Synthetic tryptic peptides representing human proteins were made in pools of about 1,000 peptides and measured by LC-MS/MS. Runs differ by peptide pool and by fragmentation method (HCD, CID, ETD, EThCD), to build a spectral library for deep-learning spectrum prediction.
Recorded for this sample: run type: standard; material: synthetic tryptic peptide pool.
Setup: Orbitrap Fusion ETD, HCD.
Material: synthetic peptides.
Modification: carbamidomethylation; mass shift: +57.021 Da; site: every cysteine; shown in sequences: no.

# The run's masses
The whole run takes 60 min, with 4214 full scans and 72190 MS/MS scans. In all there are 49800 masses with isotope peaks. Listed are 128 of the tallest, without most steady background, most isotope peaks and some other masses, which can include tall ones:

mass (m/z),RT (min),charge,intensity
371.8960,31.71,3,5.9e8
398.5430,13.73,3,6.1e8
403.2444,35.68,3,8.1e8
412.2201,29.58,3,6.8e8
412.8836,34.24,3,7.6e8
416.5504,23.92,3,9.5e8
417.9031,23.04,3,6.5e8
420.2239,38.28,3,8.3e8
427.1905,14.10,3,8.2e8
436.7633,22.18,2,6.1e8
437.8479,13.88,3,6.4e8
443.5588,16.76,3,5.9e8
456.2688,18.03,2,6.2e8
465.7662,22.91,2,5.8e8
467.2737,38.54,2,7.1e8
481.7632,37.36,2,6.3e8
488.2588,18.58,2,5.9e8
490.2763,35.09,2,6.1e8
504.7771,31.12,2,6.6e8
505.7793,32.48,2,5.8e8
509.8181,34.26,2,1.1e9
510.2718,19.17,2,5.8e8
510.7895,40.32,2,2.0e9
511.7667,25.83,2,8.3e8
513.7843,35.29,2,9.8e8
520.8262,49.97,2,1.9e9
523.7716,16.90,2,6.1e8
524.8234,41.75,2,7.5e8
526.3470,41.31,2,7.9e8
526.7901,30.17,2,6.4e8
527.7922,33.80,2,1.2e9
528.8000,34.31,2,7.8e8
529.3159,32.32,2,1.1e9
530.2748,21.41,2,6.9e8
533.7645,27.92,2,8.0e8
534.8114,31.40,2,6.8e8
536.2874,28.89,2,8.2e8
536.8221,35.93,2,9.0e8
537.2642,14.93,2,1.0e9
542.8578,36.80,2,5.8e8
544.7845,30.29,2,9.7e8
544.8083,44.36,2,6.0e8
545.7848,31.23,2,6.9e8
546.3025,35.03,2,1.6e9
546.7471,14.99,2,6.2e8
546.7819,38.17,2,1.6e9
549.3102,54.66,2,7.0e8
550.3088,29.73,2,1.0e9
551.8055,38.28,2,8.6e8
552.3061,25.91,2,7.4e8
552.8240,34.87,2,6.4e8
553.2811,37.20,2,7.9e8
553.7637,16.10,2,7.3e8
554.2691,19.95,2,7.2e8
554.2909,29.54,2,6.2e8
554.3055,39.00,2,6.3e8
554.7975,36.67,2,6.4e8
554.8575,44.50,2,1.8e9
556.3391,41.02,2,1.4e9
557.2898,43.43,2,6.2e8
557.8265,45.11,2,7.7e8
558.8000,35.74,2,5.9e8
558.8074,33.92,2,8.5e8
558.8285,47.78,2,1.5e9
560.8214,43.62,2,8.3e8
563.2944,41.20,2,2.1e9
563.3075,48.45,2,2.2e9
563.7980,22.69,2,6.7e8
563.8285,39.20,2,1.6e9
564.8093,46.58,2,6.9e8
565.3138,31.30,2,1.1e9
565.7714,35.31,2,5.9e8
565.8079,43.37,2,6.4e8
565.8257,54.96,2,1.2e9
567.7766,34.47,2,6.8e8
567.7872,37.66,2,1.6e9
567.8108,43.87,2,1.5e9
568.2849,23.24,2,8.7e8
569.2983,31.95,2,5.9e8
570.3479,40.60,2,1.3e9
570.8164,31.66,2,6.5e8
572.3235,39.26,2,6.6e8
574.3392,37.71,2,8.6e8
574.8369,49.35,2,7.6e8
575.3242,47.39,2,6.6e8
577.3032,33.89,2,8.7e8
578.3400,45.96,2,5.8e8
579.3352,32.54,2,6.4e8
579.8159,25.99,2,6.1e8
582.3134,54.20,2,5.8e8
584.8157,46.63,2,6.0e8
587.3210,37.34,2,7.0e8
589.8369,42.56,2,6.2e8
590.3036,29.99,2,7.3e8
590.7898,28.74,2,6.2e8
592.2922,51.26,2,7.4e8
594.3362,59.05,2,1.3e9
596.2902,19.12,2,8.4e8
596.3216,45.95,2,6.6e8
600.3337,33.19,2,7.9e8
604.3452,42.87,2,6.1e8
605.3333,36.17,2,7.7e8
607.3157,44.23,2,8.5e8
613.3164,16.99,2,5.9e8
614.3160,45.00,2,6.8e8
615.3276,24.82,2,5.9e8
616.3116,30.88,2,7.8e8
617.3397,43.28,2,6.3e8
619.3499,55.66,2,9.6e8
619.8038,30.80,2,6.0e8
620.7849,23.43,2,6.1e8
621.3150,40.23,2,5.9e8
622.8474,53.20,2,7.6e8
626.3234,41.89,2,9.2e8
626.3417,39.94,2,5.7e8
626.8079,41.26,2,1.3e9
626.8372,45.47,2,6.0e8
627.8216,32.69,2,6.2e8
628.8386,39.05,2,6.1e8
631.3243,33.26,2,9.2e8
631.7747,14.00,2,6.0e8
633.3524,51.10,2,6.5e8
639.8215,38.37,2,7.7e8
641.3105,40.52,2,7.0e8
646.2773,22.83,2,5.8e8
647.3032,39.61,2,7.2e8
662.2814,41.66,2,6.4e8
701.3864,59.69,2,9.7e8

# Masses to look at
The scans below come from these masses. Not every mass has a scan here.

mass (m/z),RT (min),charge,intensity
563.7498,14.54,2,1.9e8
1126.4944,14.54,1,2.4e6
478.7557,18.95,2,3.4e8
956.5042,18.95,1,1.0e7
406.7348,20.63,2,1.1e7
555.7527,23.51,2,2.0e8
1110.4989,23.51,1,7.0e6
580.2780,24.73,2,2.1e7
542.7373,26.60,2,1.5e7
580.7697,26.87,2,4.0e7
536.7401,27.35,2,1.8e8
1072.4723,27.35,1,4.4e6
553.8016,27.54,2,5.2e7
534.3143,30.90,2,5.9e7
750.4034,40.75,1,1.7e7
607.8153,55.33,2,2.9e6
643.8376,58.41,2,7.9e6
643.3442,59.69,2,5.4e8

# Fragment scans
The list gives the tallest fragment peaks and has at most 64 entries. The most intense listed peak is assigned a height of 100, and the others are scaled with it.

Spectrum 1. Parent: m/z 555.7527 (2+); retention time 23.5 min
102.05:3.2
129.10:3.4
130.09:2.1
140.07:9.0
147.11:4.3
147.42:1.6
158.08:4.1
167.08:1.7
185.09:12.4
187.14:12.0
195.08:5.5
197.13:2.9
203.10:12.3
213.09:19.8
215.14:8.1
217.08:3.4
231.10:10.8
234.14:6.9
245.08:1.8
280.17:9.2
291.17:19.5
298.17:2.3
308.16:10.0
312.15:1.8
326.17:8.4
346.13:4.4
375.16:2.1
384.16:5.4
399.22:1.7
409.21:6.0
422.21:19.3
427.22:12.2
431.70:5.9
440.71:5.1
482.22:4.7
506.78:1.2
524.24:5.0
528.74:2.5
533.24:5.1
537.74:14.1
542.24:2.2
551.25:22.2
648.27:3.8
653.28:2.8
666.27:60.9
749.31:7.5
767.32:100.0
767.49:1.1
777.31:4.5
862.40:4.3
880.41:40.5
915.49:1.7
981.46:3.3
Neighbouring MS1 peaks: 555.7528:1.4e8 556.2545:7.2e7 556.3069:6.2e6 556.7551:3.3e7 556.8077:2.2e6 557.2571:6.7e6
Suggested sequence: ETLTDEMGSK
Confidence: very high, 99%
Interpreted peaks:
102.05:3.2 [a1]
129.10:3.4 [y1-H2O]
130.09:2.1 [y1-NH3]
140.07:9.0 [?]
147.11:4.3 [y1]
147.42:1.6 [?]
158.08:4.1 [?]
167.08:1.7 [?]
185.09:12.4 [?]
187.14:12.0 [internal TL-CO]
195.08:5.5 [?]
197.13:2.9 [internal TL-H2O]
203.10:12.3 [a2]
213.09:19.8 [b2-H2O]
215.14:8.1 [internal TL]
217.08:3.4 [internal TD]
231.10:10.8 [b2]
234.14:6.9 [y2]
245.08:1.8 [internal DE]
280.17:9.2 [?]
291.17:19.5 [y3]
298.17:2.3 [?]
308.16:10.0 [?]
312.15:1.8 [?]
326.17:8.4 [b3-H2O]
346.13:4.4 [internal TDE]
375.16:2.1 [y7-H2O 2+]
384.16:5.4 [y7 2+]
399.22:1.7 [?]
409.21:6.0 [?]
422.21:19.3 [y4]
427.22:12.2 [b4-H2O]
431.70:5.9 [y8-H2O 2+]
440.71:5.1 [y8 2+]
482.22:4.7 [y9-H2O 2+]
506.78:1.2 [?]
524.24:5.0 [?]
528.74:2.5 [?]
533.24:5.1 [y5-H2O]
537.74:14.1 [?]
542.24:2.2 [b5-H2O]
551.25:22.2 [y5]
648.27:3.8 [y6-H2O]
653.28:2.8 [?]
666.27:60.9 [y6]
749.31:7.5 [y7-H2O]
767.32:100.0 [y7]
767.49:1.1 [?]
777.31:4.5 [?]
862.40:4.3 [y8-H2O]
880.41:40.5 [y8]
915.49:1.7 [?]
981.46:3.3 [y9]

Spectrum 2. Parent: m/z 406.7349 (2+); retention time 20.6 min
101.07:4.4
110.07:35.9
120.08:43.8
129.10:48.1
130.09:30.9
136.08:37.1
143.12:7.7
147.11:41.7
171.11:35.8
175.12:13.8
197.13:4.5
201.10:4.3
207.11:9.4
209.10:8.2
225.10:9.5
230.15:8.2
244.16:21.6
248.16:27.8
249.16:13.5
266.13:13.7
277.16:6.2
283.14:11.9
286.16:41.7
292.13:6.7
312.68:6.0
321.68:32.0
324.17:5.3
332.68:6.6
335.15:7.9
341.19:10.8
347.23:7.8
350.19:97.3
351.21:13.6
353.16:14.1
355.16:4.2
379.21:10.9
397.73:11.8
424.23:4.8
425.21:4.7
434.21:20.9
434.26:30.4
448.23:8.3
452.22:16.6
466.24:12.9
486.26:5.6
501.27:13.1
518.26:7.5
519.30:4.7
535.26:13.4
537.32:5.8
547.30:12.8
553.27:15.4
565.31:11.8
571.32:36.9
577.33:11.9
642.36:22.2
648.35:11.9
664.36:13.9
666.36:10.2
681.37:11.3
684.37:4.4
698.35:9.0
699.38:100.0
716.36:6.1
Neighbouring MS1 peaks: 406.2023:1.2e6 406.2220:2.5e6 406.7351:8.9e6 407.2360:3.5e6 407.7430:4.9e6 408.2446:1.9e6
Suggested sequence: LGAHSVTK
Confidence: very high, 99%
Interpreted peaks:
101.07:4.4 [?]
110.07:35.9 [imm H]
120.08:43.8 [?]
129.10:48.1 [y1-H2O]
130.09:30.9 [y1-NH3]
136.08:37.1 [?]
143.12:7.7 [a2]
147.11:41.7 [y1]
171.11:35.8 [b2]
175.12:13.8 [?]
197.13:4.5 [?]
201.10:4.3 [?]
207.11:9.4 [?]
209.10:8.2 [internal AH]
225.10:9.5 [internal HS]
230.15:8.2 [y2-H2O]
244.16:21.6 [?]
248.16:27.8 [y2]
249.16:13.5 [?]
266.13:13.7 [internal GAH]
277.16:6.2 [y5-H2O 2+]
283.14:11.9 [?]
286.16:41.7 [y5 2+]
292.13:6.7 [?]
312.68:6.0 [y6-H2O 2+]
321.68:32.0 [y6 2+]
324.17:5.3 [internal HSV]
332.68:6.6 [?]
335.15:7.9 [?]
341.19:10.8 [y7-H2O 2+]
347.23:7.8 [y3]
350.19:97.3 [y7 2+]
351.21:13.6 [a4]
353.16:14.1 [internal GAHS]
355.16:4.2 [?]
379.21:10.9 [b4]
397.73:11.8 [parent-H2O 2+]
424.23:4.8 [?]
425.21:4.7 [internal HSVT]
434.21:20.9 [?]
434.26:30.4 [y4]
448.23:8.3 [b5-H2O]
452.22:16.6 [?]
466.24:12.9 [b5]
486.26:5.6 [?]
501.27:13.1 [?]
518.26:7.5 [?]
519.30:4.7 [?]
535.26:13.4 [?]
537.32:5.8 [a6]
547.30:12.8 [b6-H2O]
553.27:15.4 [?]
565.31:11.8 [b6]
571.32:36.9 [y5]
577.33:11.9 [?]
642.36:22.2 [y6]
648.35:11.9 [b7-H2O]
664.36:13.9 [?]
666.36:10.2 [b7]
681.37:11.3 [y7-H2O]
684.37:4.4 [?]
698.35:9.0 [?]
699.38:100.0 [y7]
716.36:6.1 [?]

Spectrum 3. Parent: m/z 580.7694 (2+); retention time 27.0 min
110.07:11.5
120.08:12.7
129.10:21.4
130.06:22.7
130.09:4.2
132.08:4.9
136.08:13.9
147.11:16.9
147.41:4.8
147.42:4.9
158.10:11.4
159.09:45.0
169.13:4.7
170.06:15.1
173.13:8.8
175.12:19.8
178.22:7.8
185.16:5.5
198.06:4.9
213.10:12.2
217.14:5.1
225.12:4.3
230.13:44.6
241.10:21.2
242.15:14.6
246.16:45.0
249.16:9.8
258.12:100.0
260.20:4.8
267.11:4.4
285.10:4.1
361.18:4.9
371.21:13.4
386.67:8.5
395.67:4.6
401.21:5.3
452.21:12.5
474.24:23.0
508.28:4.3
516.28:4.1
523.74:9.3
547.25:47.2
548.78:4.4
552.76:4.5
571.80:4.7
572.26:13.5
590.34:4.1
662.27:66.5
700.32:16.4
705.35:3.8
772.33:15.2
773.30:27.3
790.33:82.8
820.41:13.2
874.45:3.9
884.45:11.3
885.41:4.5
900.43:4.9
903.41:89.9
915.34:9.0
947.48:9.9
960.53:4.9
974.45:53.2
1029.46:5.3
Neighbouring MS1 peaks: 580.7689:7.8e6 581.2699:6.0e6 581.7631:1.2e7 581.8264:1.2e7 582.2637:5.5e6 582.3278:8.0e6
Suggested sequence: WAIQN[+0.9840]GEDAR
Confidence: very high, 99%
Interpreted peaks:
110.07:11.5 [?]
120.08:12.7 [?]
129.10:21.4 [?]
130.06:22.7 [?]
130.09:4.2 [?]
132.08:4.9 [?]
136.08:13.9 [?]
147.11:16.9 [?]
147.41:4.8 [?]
147.42:4.9 [?]
158.10:11.4 [?]
159.09:45.0 [imm W]
169.13:4.7 [?]
170.06:15.1 [?]
173.13:8.8 [?]
175.12:19.8 [y1]
178.22:7.8 [?]
185.16:5.5 [?]
198.06:4.9 [?]
213.10:12.2 [?]
217.14:5.1 [?]
225.12:4.3 [?]
230.13:44.6 [a2]
241.10:21.2 [?]
242.15:14.6 [internal IQ]
246.16:45.0 [y2]
249.16:9.8 [?]
258.12:100.0 [b2]
260.20:4.8 [?]
267.11:4.4 [?]
285.10:4.1 [?]
361.18:4.9 [y3]
371.21:13.4 [b3]
386.67:8.5 [y7-H2O 2+]
395.67:4.6 [y7 2+]
401.21:5.3 [?]
452.21:12.5 [y8 2+]
474.24:23.0 [?]
508.28:4.3 [?]
516.28:4.1 [?]
523.74:9.3 [?]
547.25:47.2 [y5]
548.78:4.4 [?]
552.76:4.5 [?]
571.80:4.7 [?]
572.26:13.5 [parent-NH3 2+]
590.34:4.1 [?]
662.27:66.5 [y6]
700.32:16.4 [?]
705.35:3.8 [?]
772.33:15.2 [y7-H2O]
773.30:27.3 [y7-NH3]
790.33:82.8 [y7]
820.41:13.2 [?]
874.45:3.9 [?]
884.45:11.3 [?]
885.41:4.5 [y8-H2O]
900.43:4.9 [?]
903.41:89.9 [y8]
915.34:9.0 [?]
947.48:9.9 [?]
960.53:4.9 [?]
974.45:53.2 [y9]
1029.46:5.3 [?]

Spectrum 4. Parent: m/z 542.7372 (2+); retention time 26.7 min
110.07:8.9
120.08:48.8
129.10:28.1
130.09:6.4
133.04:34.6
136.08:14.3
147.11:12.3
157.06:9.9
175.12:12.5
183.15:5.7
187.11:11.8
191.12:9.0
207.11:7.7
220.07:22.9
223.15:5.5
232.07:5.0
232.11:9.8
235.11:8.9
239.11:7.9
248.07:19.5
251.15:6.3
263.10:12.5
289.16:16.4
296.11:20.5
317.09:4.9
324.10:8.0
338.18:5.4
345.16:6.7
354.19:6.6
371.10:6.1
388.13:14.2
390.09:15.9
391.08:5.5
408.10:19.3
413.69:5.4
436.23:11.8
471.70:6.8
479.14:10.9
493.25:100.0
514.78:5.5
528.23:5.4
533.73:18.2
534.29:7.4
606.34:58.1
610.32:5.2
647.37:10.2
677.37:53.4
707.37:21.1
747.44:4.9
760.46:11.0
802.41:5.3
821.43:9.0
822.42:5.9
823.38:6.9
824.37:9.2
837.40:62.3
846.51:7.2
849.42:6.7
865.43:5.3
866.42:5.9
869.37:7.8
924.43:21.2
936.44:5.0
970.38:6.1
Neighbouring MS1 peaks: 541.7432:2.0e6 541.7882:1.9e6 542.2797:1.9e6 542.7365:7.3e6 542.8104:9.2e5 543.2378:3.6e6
Suggested sequence: CSCALGFGGR
Confidence: very high, 99%
Interpreted peaks:
110.07:8.9 [?]
120.08:48.8 [imm F]
129.10:28.1 [?]
130.09:6.4 [?]
133.04:34.6 [a1]
136.08:14.3 [?]
147.11:12.3 [?]
157.06:9.9 [?]
175.12:12.5 [y1]
183.15:5.7 [?]
187.11:11.8 [?]
191.12:9.0 [?]
207.11:7.7 [?]
220.07:22.9 [a2]
223.15:5.5 [?]
232.07:5.0 [internal CA]
232.11:9.8 [?]
235.11:8.9 [?]
239.11:7.9 [?]
248.07:19.5 [b2]
251.15:6.3 [?]
263.10:12.5 [?]
289.16:16.4 [y3]
296.11:20.5 [?]
317.09:4.9 [?]
324.10:8.0 [?]
338.18:5.4 [?]
345.16:6.7 [internal CAL]
354.19:6.6 [?]
371.10:6.1 [?]
388.13:14.2 [?]
390.09:15.9 [b3-H2O]
391.08:5.5 [?]
408.10:19.3 [b3]
413.69:5.4 [?]
436.23:11.8 [y4]
471.70:6.8 [?]
479.14:10.9 [b4]
493.25:100.0 [y5]
514.78:5.5 [?]
528.23:5.4 [?]
533.73:18.2 [parent-H2O 2+]
534.29:7.4 [?]
606.34:58.1 [y6]
610.32:5.2 [?]
647.37:10.2 [?]
677.37:53.4 [y7]
707.37:21.1 [?]
747.44:4.9 [?]
760.46:11.0 [?]
802.41:5.3 [?]
821.43:9.0 [?]
822.42:5.9 [?]
823.38:6.9 [?]
824.37:9.2 [?]
837.40:62.3 [y8]
846.51:7.2 [?]
849.42:6.7 [?]
865.43:5.3 [?]
866.42:5.9 [?]
869.37:7.8 [?]
924.43:21.2 [y9]
936.44:5.0 [?]
970.38:6.1 [?]

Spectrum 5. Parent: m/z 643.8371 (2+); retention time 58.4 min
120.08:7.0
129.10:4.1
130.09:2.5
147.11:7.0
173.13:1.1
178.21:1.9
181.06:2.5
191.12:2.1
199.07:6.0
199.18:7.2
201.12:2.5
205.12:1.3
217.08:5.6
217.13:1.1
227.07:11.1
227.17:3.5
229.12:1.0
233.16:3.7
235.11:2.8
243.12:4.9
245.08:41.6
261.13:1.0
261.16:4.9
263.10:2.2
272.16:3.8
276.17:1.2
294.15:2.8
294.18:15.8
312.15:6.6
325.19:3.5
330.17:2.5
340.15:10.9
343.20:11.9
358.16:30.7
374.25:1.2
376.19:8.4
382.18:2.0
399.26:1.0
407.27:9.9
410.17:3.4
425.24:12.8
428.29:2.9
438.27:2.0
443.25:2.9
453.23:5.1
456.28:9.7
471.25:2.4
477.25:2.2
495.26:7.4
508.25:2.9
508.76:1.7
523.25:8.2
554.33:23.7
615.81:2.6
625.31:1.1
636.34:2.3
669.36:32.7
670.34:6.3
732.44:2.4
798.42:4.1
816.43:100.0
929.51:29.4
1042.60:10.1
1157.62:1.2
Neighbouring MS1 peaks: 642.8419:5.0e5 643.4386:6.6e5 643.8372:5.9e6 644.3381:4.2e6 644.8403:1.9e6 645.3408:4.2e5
Suggested sequence: EDLIFN[+0.9840]FLFK
Confidence: very high, 99%
Interpreted peaks:
120.08:7.0 [imm F]
129.10:4.1 [y1-H2O]
130.09:2.5 [y1-NH3]
147.11:7.0 [y1]
173.13:1.1 [?]
178.21:1.9 [?]
181.06:2.5 [?]
191.12:2.1 [?]
199.07:6.0 [?]
199.18:7.2 [internal LI-CO]
201.12:2.5 [internal DL-CO]
205.12:1.3 [?]
217.08:5.6 [a2]
217.13:1.1 [?]
227.07:11.1 [b2-H2O]
227.17:3.5 [internal LI]
229.12:1.0 [internal DL]
233.16:3.7 [internal IF-CO]
235.11:2.8 [internal FN[+0.9840]-CO]
243.12:4.9 [?]
245.08:41.6 [b2]
261.13:1.0 [?]
261.16:4.9 [internal IF]
263.10:2.2 [internal FN[+0.9840]]
272.16:3.8 [?]
276.17:1.2 [y2-H2O]
294.15:2.8 [?]
294.18:15.8 [y2]
312.15:6.6 [?]
325.19:3.5 [?]
330.17:2.5 [?]
340.15:10.9 [b3-H2O]
343.20:11.9 [?]
358.16:30.7 [b3]
374.25:1.2 [internal LIF]
376.19:8.4 [internal IFN[+0.9840]]
382.18:2.0 [?]
399.26:1.0 [?]
407.27:9.9 [?]
410.17:3.4 [internal FN[+0.9840]F]
425.24:12.8 [?]
428.29:2.9 [?]
438.27:2.0 [?]
443.25:2.9 [a4]
453.23:5.1 [b4-H2O]
456.28:9.7 [?]
471.25:2.4 [b4]
477.25:2.2 [?]
495.26:7.4 [?]
508.25:2.9 [?]
508.76:1.7 [?]
523.25:8.2 [internal IFN[+0.9840]F]
554.33:23.7 [y4]
615.81:2.6 [?]
625.31:1.1 [?]
636.34:2.3 [?]
669.36:32.7 [y5]
670.34:6.3 [?]
732.44:2.4 [?]
798.42:4.1 [?]
816.43:100.0 [y6]
929.51:29.4 [y7]
1042.60:10.1 [y8]
1157.62:1.2 [y9]

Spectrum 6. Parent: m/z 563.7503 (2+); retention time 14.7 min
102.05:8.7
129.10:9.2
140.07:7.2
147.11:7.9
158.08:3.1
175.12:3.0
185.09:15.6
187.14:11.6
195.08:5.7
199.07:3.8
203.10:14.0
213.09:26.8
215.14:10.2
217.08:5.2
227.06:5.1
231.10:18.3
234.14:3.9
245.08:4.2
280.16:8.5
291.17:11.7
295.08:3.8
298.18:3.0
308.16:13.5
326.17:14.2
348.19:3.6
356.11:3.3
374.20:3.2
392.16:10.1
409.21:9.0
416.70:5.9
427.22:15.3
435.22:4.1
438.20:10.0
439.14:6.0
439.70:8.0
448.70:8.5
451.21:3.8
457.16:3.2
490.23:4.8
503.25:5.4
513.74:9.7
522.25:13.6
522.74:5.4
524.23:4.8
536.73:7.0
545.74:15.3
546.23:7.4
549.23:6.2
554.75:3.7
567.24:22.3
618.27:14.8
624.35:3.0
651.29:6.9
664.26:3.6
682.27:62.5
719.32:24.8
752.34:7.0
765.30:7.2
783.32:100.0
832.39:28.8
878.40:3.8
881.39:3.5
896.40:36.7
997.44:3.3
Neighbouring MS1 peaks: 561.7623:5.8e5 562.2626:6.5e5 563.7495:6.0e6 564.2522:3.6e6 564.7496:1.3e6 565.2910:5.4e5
Against scan 1, the neutral mass is about 16.00 Da heavier. Shared peaks include that scan's b2, y1, y2 and y3. Moved by the same mass, divided by the ion's charge: scan 1's y4 to 438.20, y5 to 567.24, y6 to 682.27, y7 to 783.32, y7 2+ to 392.16.
Suggested sequence: ETLTDEM[+15.9949]GSK
Confidence: very high, 99%
Interpreted peaks:
102.05:8.7 [a1]
129.10:9.2 [y1-H2O]
140.07:7.2 [?]
147.11:7.9 [y1]
158.08:3.1 [?]
175.12:3.0 [?]
185.09:15.6 [?]
187.14:11.6 [internal TL-CO]
195.08:5.7 [?]
199.07:3.8 [internal TD-H2O]
203.10:14.0 [a2]
213.09:26.8 [b2-H2O]
215.14:10.2 [internal TL]
217.08:5.2 [internal TD]
227.06:5.1 [internal DE-H2O]
231.10:18.3 [b2]
234.14:3.9 [y2]
245.08:4.2 [internal DE]
280.16:8.5 [?]
291.17:11.7 [y3]
295.08:3.8 [?]
298.18:3.0 [?]
308.16:13.5 [?]
326.17:14.2 [b3-H2O]
348.19:3.6 [?]
356.11:3.3 [?]
374.20:3.2 [y4-CH4SO]
392.16:10.1 [y7 2+]
409.21:9.0 [?]
416.70:5.9 [?]
427.22:15.3 [b4-H2O]
435.22:4.1 [?]
438.20:10.0 [y4]
439.14:6.0 [?]
439.70:8.0 [y8-H2O 2+]
448.70:8.5 [y8 2+]
451.21:3.8 [?]
457.16:3.2 [?]
490.23:4.8 [y9-H2O 2+]
503.25:5.4 [y5-CH4SO]
513.74:9.7 [?]
522.25:13.6 [?]
522.74:5.4 [?]
524.23:4.8 [?]
536.73:7.0 [?]
545.74:15.3 [?]
546.23:7.4 [?]
549.23:6.2 [y5-H2O]
554.75:3.7 [?]
567.24:22.3 [y5]
618.27:14.8 [y6-CH4SO]
624.35:3.0 [?]
651.29:6.9 [?]
664.26:3.6 [y6-H2O]
682.27:62.5 [y6]
719.32:24.8 [y7-CH4SO]
752.34:7.0 [?]
765.30:7.2 [y7-H2O]
783.32:100.0 [y7]
832.39:28.8 [?]
878.40:3.8 [y8-H2O]
881.39:3.5 [?]
896.40:36.7 [y8]
997.44:3.3 [y9]

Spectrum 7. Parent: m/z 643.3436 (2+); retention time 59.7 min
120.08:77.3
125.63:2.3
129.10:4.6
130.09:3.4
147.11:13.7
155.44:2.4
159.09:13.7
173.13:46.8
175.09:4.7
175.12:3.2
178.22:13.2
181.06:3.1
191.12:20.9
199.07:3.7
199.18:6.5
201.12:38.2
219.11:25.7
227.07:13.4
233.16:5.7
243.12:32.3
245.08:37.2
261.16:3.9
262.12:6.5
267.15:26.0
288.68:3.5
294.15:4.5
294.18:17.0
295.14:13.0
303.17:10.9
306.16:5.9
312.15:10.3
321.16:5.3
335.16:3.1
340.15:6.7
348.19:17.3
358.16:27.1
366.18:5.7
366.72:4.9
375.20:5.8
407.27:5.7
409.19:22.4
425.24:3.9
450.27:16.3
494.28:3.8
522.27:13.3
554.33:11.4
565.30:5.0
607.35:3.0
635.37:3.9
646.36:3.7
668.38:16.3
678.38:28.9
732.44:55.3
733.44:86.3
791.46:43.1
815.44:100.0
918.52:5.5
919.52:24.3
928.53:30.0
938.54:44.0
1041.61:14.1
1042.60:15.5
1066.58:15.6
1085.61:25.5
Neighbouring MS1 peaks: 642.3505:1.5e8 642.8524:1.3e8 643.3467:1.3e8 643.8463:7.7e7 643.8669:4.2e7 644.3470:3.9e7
Against scan 5, this peptide measures about 0.99 Da lighter. Shared peaks include that scan's b2, b3, y1, y2 and y4. Moved by the same mass: scan 5's y5 to 668.38, y6 to 815.44, y7 to 928.53, y8 to 1041.61.
Suggested sequence: EDLIFNFLFK
Confidence: very high, 99%
Interpreted peaks:
120.08:77.3 [imm F]
125.63:2.3 [?]
129.10:4.6 [y1-H2O]
130.09:3.4 [y1-NH3]
147.11:13.7 [y1]
155.44:2.4 [?]
159.09:13.7 [?]
173.13:46.8 [?]
175.09:4.7 [?]
175.12:3.2 [?]
178.22:13.2 [?]
181.06:3.1 [?]
191.12:20.9 [?]
199.07:3.7 [?]
199.18:6.5 [?]
201.12:38.2 [?]
219.11:25.7 [?]
227.07:13.4 [b2-H2O]
233.16:5.7 [?]
243.12:32.3 [?]
245.08:37.2 [b2]
261.16:3.9 [?]
262.12:6.5 [?]
267.15:26.0 [?]
288.68:3.5 [?]
294.15:4.5 [?]
294.18:17.0 [y2]
295.14:13.0 [?]
303.17:10.9 [?]
306.16:5.9 [?]
312.15:10.3 [?]
321.16:5.3 [?]
335.16:3.1 [?]
340.15:6.7 [b3-H2O]
348.19:17.3 [?]
358.16:27.1 [b3]
366.18:5.7 [?]
366.72:4.9 [?]
375.20:5.8 [internal IFN]
407.27:5.7 [y3]
409.19:22.4 [internal FNF]
425.24:3.9 [?]
450.27:16.3 [?]
494.28:3.8 [?]
522.27:13.3 [internal IFNF]
554.33:11.4 [y4]
565.30:5.0 [?]
607.35:3.0 [?]
635.37:3.9 [?]
646.36:3.7 [?]
668.38:16.3 [y5]
678.38:28.9 [?]
732.44:55.3 [?]
733.44:86.3 [?]
791.46:43.1 [?]
815.44:100.0 [y6]
918.52:5.5 [?]
919.52:24.3 [?]
928.53:30.0 [y7]
938.54:44.0 [?]
1041.61:14.1 [y8]
1042.60:15.5 [y8 M+1]
1066.58:15.6 [?]
1085.61:25.5 [?]

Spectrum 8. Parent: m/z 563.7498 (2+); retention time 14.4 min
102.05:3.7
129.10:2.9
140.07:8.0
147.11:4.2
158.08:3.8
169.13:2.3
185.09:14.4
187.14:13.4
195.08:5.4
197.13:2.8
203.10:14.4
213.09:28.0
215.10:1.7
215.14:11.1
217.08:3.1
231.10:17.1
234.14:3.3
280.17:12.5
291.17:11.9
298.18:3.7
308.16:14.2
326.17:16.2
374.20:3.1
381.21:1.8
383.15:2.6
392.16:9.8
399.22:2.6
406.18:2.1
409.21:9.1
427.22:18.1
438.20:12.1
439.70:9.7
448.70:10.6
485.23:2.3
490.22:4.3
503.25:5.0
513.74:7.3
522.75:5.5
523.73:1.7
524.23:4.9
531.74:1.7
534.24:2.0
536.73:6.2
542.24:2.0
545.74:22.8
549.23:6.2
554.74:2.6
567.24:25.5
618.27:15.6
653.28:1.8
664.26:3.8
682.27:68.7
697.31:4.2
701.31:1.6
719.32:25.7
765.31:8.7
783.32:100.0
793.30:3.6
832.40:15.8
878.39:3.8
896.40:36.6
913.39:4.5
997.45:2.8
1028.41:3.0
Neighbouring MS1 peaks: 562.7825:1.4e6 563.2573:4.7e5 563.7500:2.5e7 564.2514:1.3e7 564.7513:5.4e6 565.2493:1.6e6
Same precursor as scan 6 and at about the same time. Recurring here: that scan's y4, y5, y6, y7, y7 2+, y8, y8 2+ and y9.
Suggested sequence: ETLTDEM[+15.9949]GSK
Confidence: very high, 99%
Interpreted peaks:
102.05:3.7 [a1]
129.10:2.9 [y1-H2O]
140.07:8.0 [?]
147.11:4.2 [y1]
158.08:3.8 [?]
169.13:2.3 [?]
185.09:14.4 [?]
187.14:13.4 [internal TL-CO]
195.08:5.4 [?]
197.13:2.8 [internal TL-H2O]
203.10:14.4 [a2]
213.09:28.0 [b2-H2O]
215.10:1.7 [?]
215.14:11.1 [internal TL]
217.08:3.1 [internal TD]
231.10:17.1 [b2]
234.14:3.3 [y2]
280.17:12.5 [?]
291.17:11.9 [y3]
298.18:3.7 [?]
308.16:14.2 [?]
326.17:16.2 [b3-H2O]
374.20:3.1 [y4-CH4SO]
381.21:1.8 [?]
383.15:2.6 [?]
392.16:9.8 [y7 2+]
399.22:2.6 [?]
406.18:2.1 [?]
409.21:9.1 [?]
427.22:18.1 [b4-H2O]
438.20:12.1 [y4]
439.70:9.7 [y8-H2O 2+]
448.70:10.6 [y8 2+]
485.23:2.3 [?]
490.22:4.3 [y9-H2O 2+]
503.25:5.0 [y5-CH4SO]
513.74:7.3 [?]
522.75:5.5 [?]
523.73:1.7 [?]
524.23:4.9 [?]
531.74:1.7 [?]
534.24:2.0 [?]
536.73:6.2 [?]
542.24:2.0 [b5-H2O]
545.74:22.8 [?]
549.23:6.2 [y5-H2O]
554.74:2.6 [parent-H2O 2+]
567.24:25.5 [y5]
618.27:15.6 [y6-CH4SO]
653.28:1.8 [?]
664.26:3.8 [y6-H2O]
682.27:68.7 [y6]
697.31:4.2 [?]
701.31:1.6 [?]
719.32:25.7 [y7-CH4SO]
765.31:8.7 [y7-H2O]
783.32:100.0 [y7]
793.30:3.6 [?]
832.40:15.8 [y8-CH4SO]
878.39:3.8 [y8-H2O]
896.40:36.6 [y8]
913.39:4.5 [?]
997.45:2.8 [y9]
1028.41:3.0 [?]

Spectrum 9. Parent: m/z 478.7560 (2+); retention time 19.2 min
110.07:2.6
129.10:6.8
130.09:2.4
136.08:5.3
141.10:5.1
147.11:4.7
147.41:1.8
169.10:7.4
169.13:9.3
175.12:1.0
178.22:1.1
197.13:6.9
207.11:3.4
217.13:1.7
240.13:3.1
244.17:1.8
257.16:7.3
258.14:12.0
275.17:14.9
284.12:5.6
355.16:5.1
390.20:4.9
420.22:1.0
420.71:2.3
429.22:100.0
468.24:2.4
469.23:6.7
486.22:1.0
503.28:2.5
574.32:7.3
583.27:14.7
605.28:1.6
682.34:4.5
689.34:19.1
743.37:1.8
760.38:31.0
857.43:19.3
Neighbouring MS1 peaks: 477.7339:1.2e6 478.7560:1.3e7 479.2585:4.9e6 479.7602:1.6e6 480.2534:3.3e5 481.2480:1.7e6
Suggested sequence: VPADALDQK
Confidence: very high, 99%
Interpreted peaks:
110.07:2.6 [?]
129.10:6.8 [y1-H2O]
130.09:2.4 [y1-NH3]
136.08:5.3 [?]
141.10:5.1 [internal PA-CO]
147.11:4.7 [y1]
147.41:1.8 [?]
169.10:7.4 [internal PA]
169.13:9.3 [a2]
175.12:1.0 [?]
178.22:1.1 [?]
197.13:6.9 [b2]
207.11:3.4 [?]
217.13:1.7 [?]
240.13:3.1 [?]
244.17:1.8 [?]
257.16:7.3 [y2-H2O]
258.14:12.0 [y2-NH3]
275.17:14.9 [y2]
284.12:5.6 [internal PAD]
355.16:5.1 [internal PADA]
390.20:4.9 [y3]
420.22:1.0 [y8-H2O 2+]
420.71:2.3 [y8-NH3 2+]
429.22:100.0 [y8 2+]
468.24:2.4 [internal PADAL]
469.23:6.7 [?]
486.22:1.0 [?]
503.28:2.5 [y4]
574.32:7.3 [y5]
583.27:14.7 [internal PADALD]
605.28:1.6 [?]
682.34:4.5 [b7]
689.34:19.1 [y6]
743.37:1.8 [?]
760.38:31.0 [y7]
857.43:19.3 [y8]

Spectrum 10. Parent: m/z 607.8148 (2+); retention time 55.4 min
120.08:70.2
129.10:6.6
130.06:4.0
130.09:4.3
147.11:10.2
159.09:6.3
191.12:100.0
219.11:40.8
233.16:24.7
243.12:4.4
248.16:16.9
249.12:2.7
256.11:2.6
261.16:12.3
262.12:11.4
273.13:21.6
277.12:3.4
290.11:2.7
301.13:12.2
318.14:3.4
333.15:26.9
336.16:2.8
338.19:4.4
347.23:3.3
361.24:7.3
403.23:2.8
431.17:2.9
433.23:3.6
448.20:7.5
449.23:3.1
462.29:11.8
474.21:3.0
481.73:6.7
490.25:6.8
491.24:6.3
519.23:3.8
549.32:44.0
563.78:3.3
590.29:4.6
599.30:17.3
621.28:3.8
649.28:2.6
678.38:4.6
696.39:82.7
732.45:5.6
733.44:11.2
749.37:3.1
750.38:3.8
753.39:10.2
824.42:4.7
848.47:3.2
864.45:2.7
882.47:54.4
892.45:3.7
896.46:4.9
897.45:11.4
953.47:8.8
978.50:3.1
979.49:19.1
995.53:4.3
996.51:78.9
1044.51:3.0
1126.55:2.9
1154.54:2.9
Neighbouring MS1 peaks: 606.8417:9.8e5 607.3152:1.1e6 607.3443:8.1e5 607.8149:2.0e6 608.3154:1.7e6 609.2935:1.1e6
Suggested sequence: AFNWFSTLTK
Confidence: very high, 99%
Interpreted peaks:
120.08:70.2 [imm F]
129.10:6.6 [y1-H2O]
130.06:4.0 [?]
130.09:4.3 [y1-NH3]
147.11:10.2 [y1]
159.09:6.3 [imm W]
191.12:100.0 [a2]
219.11:40.8 [b2]
233.16:24.7 [?]
243.12:4.4 [?]
248.16:16.9 [y2]
249.12:2.7 [?]
256.11:2.6 [?]
261.16:12.3 [?]
262.12:11.4 [internal FN]
273.13:21.6 [internal NW-CO]
277.12:3.4 [?]
290.11:2.7 [?]
301.13:12.2 [internal NW]
318.14:3.4 [internal FST-H2O]
333.15:26.9 [b3]
336.16:2.8 [internal FST]
338.19:4.4 [?]
347.23:3.3 [?]
361.24:7.3 [y3]
403.23:2.8 [?]
431.17:2.9 [?]
433.23:3.6 [y7-NH3 2+]
448.20:7.5 [internal FNW]
449.23:3.1 [internal FSTL]
462.29:11.8 [y4]
474.21:3.0 [?]
481.73:6.7 [?]
490.25:6.8 [y8-NH3 2+]
491.24:6.3 [a4]
519.23:3.8 [b4]
549.32:44.0 [y5]
563.78:3.3 [y9-NH3 2+]
590.29:4.6 [?]
599.30:17.3 [parent-NH3 2+]
621.28:3.8 [?]
649.28:2.6 [b5-NH3]
678.38:4.6 [y6-H2O]
696.39:82.7 [y6]
732.45:5.6 [?]
733.44:11.2 [?]
749.37:3.1 [?]
750.38:3.8 [?]
753.39:10.2 [?]
824.42:4.7 [?]
848.47:3.2 [?]
864.45:2.7 [?]
882.47:54.4 [y7]
892.45:3.7 [?]
896.46:4.9 [?]
897.45:11.4 [?]
953.47:8.8 [?]
978.50:3.1 [y8-H2O]
979.49:19.1 [y8-NH3]
995.53:4.3 [?]
996.51:78.9 [y8]
1044.51:3.0 [?]
1126.55:2.9 [y9-NH3]
1154.54:2.9 [?]

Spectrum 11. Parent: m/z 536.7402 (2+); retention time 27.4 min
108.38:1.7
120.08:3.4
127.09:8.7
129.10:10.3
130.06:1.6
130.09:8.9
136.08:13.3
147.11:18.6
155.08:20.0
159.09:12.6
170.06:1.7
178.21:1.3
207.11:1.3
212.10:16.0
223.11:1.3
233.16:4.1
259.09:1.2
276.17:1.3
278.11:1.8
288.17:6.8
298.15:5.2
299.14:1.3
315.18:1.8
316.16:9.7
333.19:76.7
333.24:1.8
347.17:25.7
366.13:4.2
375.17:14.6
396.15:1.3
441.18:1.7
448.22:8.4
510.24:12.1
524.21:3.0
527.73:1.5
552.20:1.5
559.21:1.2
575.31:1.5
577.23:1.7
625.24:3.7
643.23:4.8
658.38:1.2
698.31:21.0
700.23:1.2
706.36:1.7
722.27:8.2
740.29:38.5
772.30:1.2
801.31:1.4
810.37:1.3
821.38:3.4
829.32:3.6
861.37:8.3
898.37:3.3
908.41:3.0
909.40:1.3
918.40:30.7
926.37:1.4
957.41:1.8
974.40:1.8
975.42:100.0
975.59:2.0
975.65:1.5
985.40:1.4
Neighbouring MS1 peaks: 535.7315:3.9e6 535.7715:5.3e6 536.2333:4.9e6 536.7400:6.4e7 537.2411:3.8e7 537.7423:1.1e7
Suggested sequence: PGGYYSDWK
Confidence: very high, 99%
Interpreted peaks:
108.38:1.7 [?]
120.08:3.4 [?]
127.09:8.7 [a2]
129.10:10.3 [y1-H2O]
130.06:1.6 [?]
130.09:8.9 [y1-NH3]
136.08:13.3 [imm Y]
147.11:18.6 [y1]
155.08:20.0 [b2]
159.09:12.6 [imm W]
170.06:1.7 [?]
178.21:1.3 [?]
207.11:1.3 [?]
212.10:16.0 [b3]
223.11:1.3 [?]
233.16:4.1 [?]
259.09:1.2 [?]
276.17:1.3 [?]
278.11:1.8 [internal GGY]
288.17:6.8 [?]
298.15:5.2 [?]
299.14:1.3 [?]
315.18:1.8 [y2-H2O]
316.16:9.7 [y2-NH3]
333.19:76.7 [y2]
333.24:1.8 [?]
347.17:25.7 [a4]
366.13:4.2 [internal YSD]
375.17:14.6 [b4]
396.15:1.3 [?]
441.18:1.7 [internal GGYY]
448.22:8.4 [y3]
510.24:12.1 [?]
524.21:3.0 [?]
527.73:1.5 [parent-H2O 2+]
552.20:1.5 [internal YSDW]
559.21:1.2 [?]
575.31:1.5 [?]
577.23:1.7 [?]
625.24:3.7 [?]
643.23:4.8 [?]
658.38:1.2 [?]
698.31:21.0 [y5]
700.23:1.2 [?]
706.36:1.7 [?]
722.27:8.2 [b7-H2O]
740.29:38.5 [b7]
772.30:1.2 [?]
801.31:1.4 [?]
810.37:1.3 [?]
821.38:3.4 [?]
829.32:3.6 [?]
861.37:8.3 [y6]
898.37:3.3 [a8]
908.41:3.0 [?]
909.40:1.3 [?]
918.40:30.7 [y7]
926.37:1.4 [b8]
957.41:1.8 [y8-H2O]
974.40:1.8 [?]
975.42:100.0 [y8]
975.59:2.0 [?]
975.65:1.5 [?]
985.40:1.4 [?]

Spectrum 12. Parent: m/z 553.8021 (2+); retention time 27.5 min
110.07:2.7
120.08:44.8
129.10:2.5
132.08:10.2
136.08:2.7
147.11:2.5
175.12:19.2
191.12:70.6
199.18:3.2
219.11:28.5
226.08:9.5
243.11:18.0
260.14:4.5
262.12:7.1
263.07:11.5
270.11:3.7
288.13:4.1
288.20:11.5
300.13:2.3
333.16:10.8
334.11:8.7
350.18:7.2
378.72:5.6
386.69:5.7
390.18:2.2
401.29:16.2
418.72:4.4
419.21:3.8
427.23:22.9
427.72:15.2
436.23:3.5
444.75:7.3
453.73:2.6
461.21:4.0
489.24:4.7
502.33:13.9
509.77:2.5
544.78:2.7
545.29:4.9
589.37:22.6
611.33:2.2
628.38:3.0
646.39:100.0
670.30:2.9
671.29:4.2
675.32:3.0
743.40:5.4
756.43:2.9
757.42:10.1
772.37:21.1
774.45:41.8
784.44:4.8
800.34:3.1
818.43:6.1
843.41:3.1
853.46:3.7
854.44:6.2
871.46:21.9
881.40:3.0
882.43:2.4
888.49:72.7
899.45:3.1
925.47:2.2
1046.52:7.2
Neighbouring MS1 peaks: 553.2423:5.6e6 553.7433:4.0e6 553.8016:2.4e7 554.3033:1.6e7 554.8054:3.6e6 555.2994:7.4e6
Suggested sequence: AFNQGSTLIR
Confidence: very high, 99%
Interpreted peaks:
110.07:2.7 [?]
120.08:44.8 [imm F]
129.10:2.5 [?]
132.08:10.2 [?]
136.08:2.7 [?]
147.11:2.5 [?]
175.12:19.2 [y1]
191.12:70.6 [a2]
199.18:3.2 [?]
219.11:28.5 [b2]
226.08:9.5 [?]
243.11:18.0 [internal NQ]
260.14:4.5 [?]
262.12:7.1 [internal FN]
263.07:11.5 [?]
270.11:3.7 [?]
288.13:4.1 [?]
288.20:11.5 [y2]
300.13:2.3 [internal NQG]
333.16:10.8 [b3]
334.11:8.7 [?]
350.18:7.2 [?]
378.72:5.6 [y7-H2O 2+]
386.69:5.7 [?]
390.18:2.2 [internal FNQ]
401.29:16.2 [y3]
418.72:4.4 [?]
419.21:3.8 [?]
427.23:22.9 [?]
427.72:15.2 [?]
436.23:3.5 [y8-NH3 2+]
444.75:7.3 [y8 2+]
453.73:2.6 [?]
461.21:4.0 [b4]
489.24:4.7 [?]
502.33:13.9 [y4]
509.77:2.5 [y9-NH3 2+]
544.78:2.7 [?]
545.29:4.9 [parent-NH3 2+]
589.37:22.6 [y5]
611.33:2.2 [?]
628.38:3.0 [y6-H2O]
646.39:100.0 [y6]
670.30:2.9 [?]
671.29:4.2 [?]
675.32:3.0 [?]
743.40:5.4 [?]
756.43:2.9 [y7-H2O]
757.42:10.1 [y7-NH3]
772.37:21.1 [?]
774.45:41.8 [y7]
784.44:4.8 [?]
800.34:3.1 [?]
818.43:6.1 [?]
843.41:3.1 [?]
853.46:3.7 [?]
854.44:6.2 [?]
871.46:21.9 [y8-NH3]
881.40:3.0 [?]
882.43:2.4 [?]
888.49:72.7 [y8]
899.45:3.1 [?]
925.47:2.2 [?]
1046.52:7.2 [?]

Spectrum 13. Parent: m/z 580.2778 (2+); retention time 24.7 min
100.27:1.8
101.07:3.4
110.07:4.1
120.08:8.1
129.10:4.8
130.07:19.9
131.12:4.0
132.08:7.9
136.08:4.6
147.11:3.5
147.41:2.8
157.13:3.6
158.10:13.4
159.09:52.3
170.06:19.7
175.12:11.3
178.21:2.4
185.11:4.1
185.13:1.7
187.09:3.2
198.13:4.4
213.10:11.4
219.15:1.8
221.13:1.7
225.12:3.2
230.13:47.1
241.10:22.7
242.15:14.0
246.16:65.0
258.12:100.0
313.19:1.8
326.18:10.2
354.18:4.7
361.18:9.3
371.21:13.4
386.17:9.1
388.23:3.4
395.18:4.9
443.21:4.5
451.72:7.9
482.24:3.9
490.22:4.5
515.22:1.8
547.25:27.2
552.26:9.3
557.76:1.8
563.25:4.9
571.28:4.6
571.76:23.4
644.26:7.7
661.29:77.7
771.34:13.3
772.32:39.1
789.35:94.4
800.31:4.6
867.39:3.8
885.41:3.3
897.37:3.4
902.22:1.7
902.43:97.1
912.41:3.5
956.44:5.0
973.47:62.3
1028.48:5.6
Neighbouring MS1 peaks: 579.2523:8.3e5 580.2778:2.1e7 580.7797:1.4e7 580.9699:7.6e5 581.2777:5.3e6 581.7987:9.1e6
Against scan 3, the neutral mass is about 0.98 Da lighter. Recurring here: that scan's b2, b3, y1, y2, y3 and y5. Moved by the same mass, divided by the ion's charge: that scan's y6 to 661.29, y7 to 789.35, y7 2+ to 395.18, y8 to 902.43, y8 2+ to 451.72.
Suggested sequence: WAIQNGEDAR
Confidence: very high, 99%
Interpreted peaks:
100.27:1.8 [?]
101.07:3.4 [imm Q]
110.07:4.1 [?]
120.08:8.1 [?]
129.10:4.8 [?]
130.07:19.9 [?]
131.12:4.0 [?]
132.08:7.9 [?]
136.08:4.6 [?]
147.11:3.5 [?]
147.41:2.8 [?]
157.13:3.6 [internal AI-CO]
158.10:13.4 [?]
159.09:52.3 [imm W]
170.06:19.7 [?]
175.12:11.3 [y1]
178.21:2.4 [?]
185.11:4.1 [?]
185.13:1.7 [internal AI]
187.09:3.2 [?]
198.13:4.4 [?]
213.10:11.4 [?]
219.15:1.8 [?]
221.13:1.7 [?]
225.12:3.2 [?]
230.13:47.1 [a2]
241.10:22.7 [?]
242.15:14.0 [internal IQ]
246.16:65.0 [y2]
258.12:100.0 [b2]
313.19:1.8 [internal AIQ]
326.18:10.2 [?]
354.18:4.7 [?]
361.18:9.3 [y3]
371.21:13.4 [b3]
386.17:9.1 [y7-H2O 2+]
388.23:3.4 [?]
395.18:4.9 [y7 2+]
443.21:4.5 [y8-NH3 2+]
451.72:7.9 [y8 2+]
482.24:3.9 [b4-NH3]
490.22:4.5 [y4]
515.22:1.8 [?]
547.25:27.2 [y5]
552.26:9.3 [?]
557.76:1.8 [?]
563.25:4.9 [?]
571.28:4.6 [?]
571.76:23.4 [parent-NH3 2+]
644.26:7.7 [y6-NH3]
661.29:77.7 [y6]
771.34:13.3 [y7-H2O]
772.32:39.1 [y7-NH3]
789.35:94.4 [y7]
800.31:4.6 [?]
867.39:3.8 [?]
885.41:3.3 [y8-NH3]
897.37:3.4 [b8-NH3]
902.22:1.7 [?]
902.43:97.1 [y8]
912.41:3.5 [?]
956.44:5.0 [y9-NH3]
973.47:62.3 [y9]
1028.48:5.6 [?]

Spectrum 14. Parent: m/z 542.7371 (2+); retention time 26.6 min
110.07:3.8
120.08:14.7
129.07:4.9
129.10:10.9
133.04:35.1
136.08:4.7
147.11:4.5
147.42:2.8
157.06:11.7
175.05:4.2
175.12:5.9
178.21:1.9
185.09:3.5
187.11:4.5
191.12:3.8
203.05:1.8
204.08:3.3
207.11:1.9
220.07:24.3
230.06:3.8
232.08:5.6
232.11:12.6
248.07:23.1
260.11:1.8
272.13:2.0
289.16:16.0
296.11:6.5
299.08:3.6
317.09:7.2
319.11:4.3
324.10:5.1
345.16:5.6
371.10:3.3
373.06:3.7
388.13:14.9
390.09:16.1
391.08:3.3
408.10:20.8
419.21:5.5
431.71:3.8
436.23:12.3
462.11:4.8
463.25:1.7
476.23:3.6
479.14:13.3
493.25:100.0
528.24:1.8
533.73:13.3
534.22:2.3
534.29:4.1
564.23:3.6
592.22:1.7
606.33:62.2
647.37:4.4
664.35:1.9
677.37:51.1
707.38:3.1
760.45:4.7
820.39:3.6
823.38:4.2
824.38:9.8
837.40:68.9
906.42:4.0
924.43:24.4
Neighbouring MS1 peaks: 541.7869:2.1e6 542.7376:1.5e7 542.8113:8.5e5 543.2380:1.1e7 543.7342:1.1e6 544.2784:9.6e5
The same precursor as scan 4 and at about the same time. Shared peaks include that scan's y1, y3, y4, y5, y6, y7, y8 and y9.
Suggested sequence: CSCALGFGGR
Confidence: very high, 99%
Interpreted peaks:
110.07:3.8 [?]
120.08:14.7 [imm F]
129.07:4.9 [?]
129.10:10.9 [?]
133.04:35.1 [a1]
136.08:4.7 [?]
147.11:4.5 [?]
147.42:2.8 [?]
157.06:11.7 [?]
175.05:4.2 [?]
175.12:5.9 [y1]
178.21:1.9 [?]
185.09:3.5 [?]
187.11:4.5 [?]
191.12:3.8 [?]
203.05:1.8 [?]
204.08:3.3 [internal CA-CO]
207.11:1.9 [?]
220.07:24.3 [a2]
230.06:3.8 [b2-H2O]
232.08:5.6 [internal CA]
232.11:12.6 [?]
248.07:23.1 [b2]
260.11:1.8 [?]
272.13:2.0 [y3-NH3]
289.16:16.0 [y3]
296.11:6.5 [?]
299.08:3.6 [?]
317.09:7.2 [?]
319.11:4.3 [internal SCA]
324.10:5.1 [?]
345.16:5.6 [internal CAL]
371.10:3.3 [?]
373.06:3.7 [?]
388.13:14.9 [?]
390.09:16.1 [b3-H2O]
391.08:3.3 [?]
408.10:20.8 [b3]
419.21:5.5 [y8 2+]
431.71:3.8 [?]
436.23:12.3 [y4]
462.11:4.8 [?]
463.25:1.7 [?]
476.23:3.6 [y5-NH3]
479.14:13.3 [b4]
493.25:100.0 [y5]
528.24:1.8 [?]
533.73:13.3 [parent-H2O 2+]
534.22:2.3 [parent-NH3 2+]
534.29:4.1 [?]
564.23:3.6 [a5]
592.22:1.7 [b5]
606.33:62.2 [y6]
647.37:4.4 [?]
664.35:1.9 [?]
677.37:51.1 [y7]
707.38:3.1 [?]
760.45:4.7 [?]
820.39:3.6 [?]
823.38:4.2 [?]
824.38:9.8 [?]
837.40:68.9 [y8]
906.42:4.0 [y9-H2O]
924.43:24.4 [y9]

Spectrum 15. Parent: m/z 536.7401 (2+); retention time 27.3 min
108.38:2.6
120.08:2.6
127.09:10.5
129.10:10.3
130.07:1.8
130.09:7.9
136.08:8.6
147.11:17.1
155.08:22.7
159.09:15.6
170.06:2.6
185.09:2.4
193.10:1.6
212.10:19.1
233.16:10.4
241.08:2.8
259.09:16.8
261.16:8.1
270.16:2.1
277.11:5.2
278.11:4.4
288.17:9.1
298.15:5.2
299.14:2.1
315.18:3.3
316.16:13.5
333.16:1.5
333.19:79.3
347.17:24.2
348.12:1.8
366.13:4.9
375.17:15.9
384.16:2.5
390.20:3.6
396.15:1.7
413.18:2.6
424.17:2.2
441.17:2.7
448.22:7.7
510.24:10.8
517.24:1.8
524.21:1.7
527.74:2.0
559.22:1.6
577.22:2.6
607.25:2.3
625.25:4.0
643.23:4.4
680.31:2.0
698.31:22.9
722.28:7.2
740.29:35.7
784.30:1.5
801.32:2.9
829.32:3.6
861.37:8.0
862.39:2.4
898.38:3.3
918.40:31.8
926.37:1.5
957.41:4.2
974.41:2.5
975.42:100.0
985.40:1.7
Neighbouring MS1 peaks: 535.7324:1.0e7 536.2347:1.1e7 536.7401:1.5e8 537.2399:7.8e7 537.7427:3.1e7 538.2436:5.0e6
Same precursor as scan 11 and at about the same time. The peaks in common include that scan's b8, y1, y2, y3, y5, y6, y7 and y8.
Suggested sequence: PGGYYSDWK
Confidence: very high, 99%
Interpreted peaks:
108.38:2.6 [?]
120.08:2.6 [?]
127.09:10.5 [a2]
129.10:10.3 [y1-H2O]
130.07:1.8 [?]
130.09:7.9 [y1-NH3]
136.08:8.6 [imm Y]
147.11:17.1 [y1]
155.08:22.7 [b2]
159.09:15.6 [imm W]
170.06:2.6 [?]
185.09:2.4 [?]
193.10:1.6 [?]
212.10:19.1 [b3]
233.16:10.4 [?]
241.08:2.8 [?]
259.09:16.8 [?]
261.16:8.1 [?]
270.16:2.1 [?]
277.11:5.2 [?]
278.11:4.4 [internal GGY]
288.17:9.1 [?]
298.15:5.2 [?]
299.14:2.1 [?]
315.18:3.3 [y2-H2O]
316.16:13.5 [y2-NH3]
333.16:1.5 [?]
333.19:79.3 [y2]
347.17:24.2 [a4]
348.12:1.8 [internal YSD-H2O]
366.13:4.9 [internal YSD]
375.17:15.9 [b4]
384.16:2.5 [internal GYY]
390.20:3.6 [?]
396.15:1.7 [?]
413.18:2.6 [?]
424.17:2.2 [?]
441.17:2.7 [internal GGYY]
448.22:7.7 [y3]
510.24:10.8 [?]
517.24:1.8 [y4-H2O]
524.21:1.7 [?]
527.74:2.0 [?]
559.22:1.6 [?]
577.22:2.6 [?]
607.25:2.3 [b6-H2O]
625.25:4.0 [?]
643.23:4.4 [?]
680.31:2.0 [y5-H2O]
698.31:22.9 [y5]
722.28:7.2 [b7-H2O]
740.29:35.7 [b7]
784.30:1.5 [?]
801.32:2.9 [?]
829.32:3.6 [?]
861.37:8.0 [y6]
862.39:2.4 [y6 M+1]
898.38:3.3 [a8]
918.40:31.8 [y7]
926.37:1.5 [b8]
957.41:4.2 [y8-H2O]
974.41:2.5 [?]
975.42:100.0 [y8]
985.40:1.7 [?]

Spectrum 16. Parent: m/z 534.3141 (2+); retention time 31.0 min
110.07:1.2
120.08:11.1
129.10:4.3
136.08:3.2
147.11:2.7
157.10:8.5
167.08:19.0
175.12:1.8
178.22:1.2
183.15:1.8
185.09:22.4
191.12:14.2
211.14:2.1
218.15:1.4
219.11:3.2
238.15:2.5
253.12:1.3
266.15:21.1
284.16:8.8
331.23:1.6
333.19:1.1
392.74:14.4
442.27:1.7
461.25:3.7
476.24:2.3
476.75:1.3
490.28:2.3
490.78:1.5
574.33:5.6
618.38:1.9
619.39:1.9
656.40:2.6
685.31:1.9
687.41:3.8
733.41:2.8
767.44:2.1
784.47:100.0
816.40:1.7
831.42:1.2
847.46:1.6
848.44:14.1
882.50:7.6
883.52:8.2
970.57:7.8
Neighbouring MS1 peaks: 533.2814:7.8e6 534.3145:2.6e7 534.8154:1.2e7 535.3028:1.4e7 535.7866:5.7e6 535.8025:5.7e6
Suggested sequence: PSVPLIQASR
Confidence: high, 90%
Runners-up: SPVKTISAHK (very low, 5%)
Interpreted peaks, taking the likeliest candidate:
110.07:1.2 [?]
120.08:11.1 [?]
129.10:4.3 [?]
136.08:3.2 [?]
147.11:2.7 [?]
157.10:8.5 [a2]
167.08:19.0 [b2-H2O]
175.12:1.8 [y1]
178.22:1.2 [?]
183.15:1.8 [internal PL-CO]
185.09:22.4 [b2]
191.12:14.2 [?]
211.14:2.1 [internal PL]
218.15:1.4 [?]
219.11:3.2 [?]
238.15:2.5 [?]
253.12:1.3 [?]
266.15:21.1 [b3-H2O]
284.16:8.8 [b3]
331.23:1.6 [?]
333.19:1.1 [y3]
392.74:14.4 [y7 2+]
442.27:1.7 [y8 2+]
461.25:3.7 [y4]
476.24:2.3 [?]
476.75:1.3 [?]
490.28:2.3 [?]
490.78:1.5 [?]
574.33:5.6 [y5]
618.38:1.9 [?]
619.39:1.9 [?]
656.40:2.6 [?]
685.31:1.9 [?]
687.41:3.8 [y6]
733.41:2.8 [?]
767.44:2.1 [y7-NH3]
784.47:100.0 [y7]
816.40:1.7 [?]
831.42:1.2 [?]
847.46:1.6 [?]
848.44:14.1 [?]
882.50:7.6 [?]
883.52:8.2 [?]
970.57:7.8 [y9]

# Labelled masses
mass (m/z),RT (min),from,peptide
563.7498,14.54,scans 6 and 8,ETLTDEM[+15.9949]GSK
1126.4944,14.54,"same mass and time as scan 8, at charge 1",ETLTDEM[+15.9949]GSK
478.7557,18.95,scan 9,VPADALDQK
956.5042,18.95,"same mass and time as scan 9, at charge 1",VPADALDQK
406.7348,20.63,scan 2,LGAHSVTK
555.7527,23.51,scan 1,ETLTDEMGSK
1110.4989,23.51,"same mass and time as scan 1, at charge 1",ETLTDEMGSK
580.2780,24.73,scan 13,WAIQNGEDAR
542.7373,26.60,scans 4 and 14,CSCALGFGGR
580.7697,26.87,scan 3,WAIQN[+0.9840]GEDAR
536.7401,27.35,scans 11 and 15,PGGYYSDWK
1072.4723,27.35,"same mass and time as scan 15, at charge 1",PGGYYSDWK
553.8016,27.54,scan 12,AFNQGSTLIR
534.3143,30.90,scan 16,PSVPLIQASR
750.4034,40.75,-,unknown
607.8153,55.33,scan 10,AFNWFSTLTK
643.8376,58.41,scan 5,EDLIFN[+0.9840]FLFK
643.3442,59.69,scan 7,EDLIFNFLFK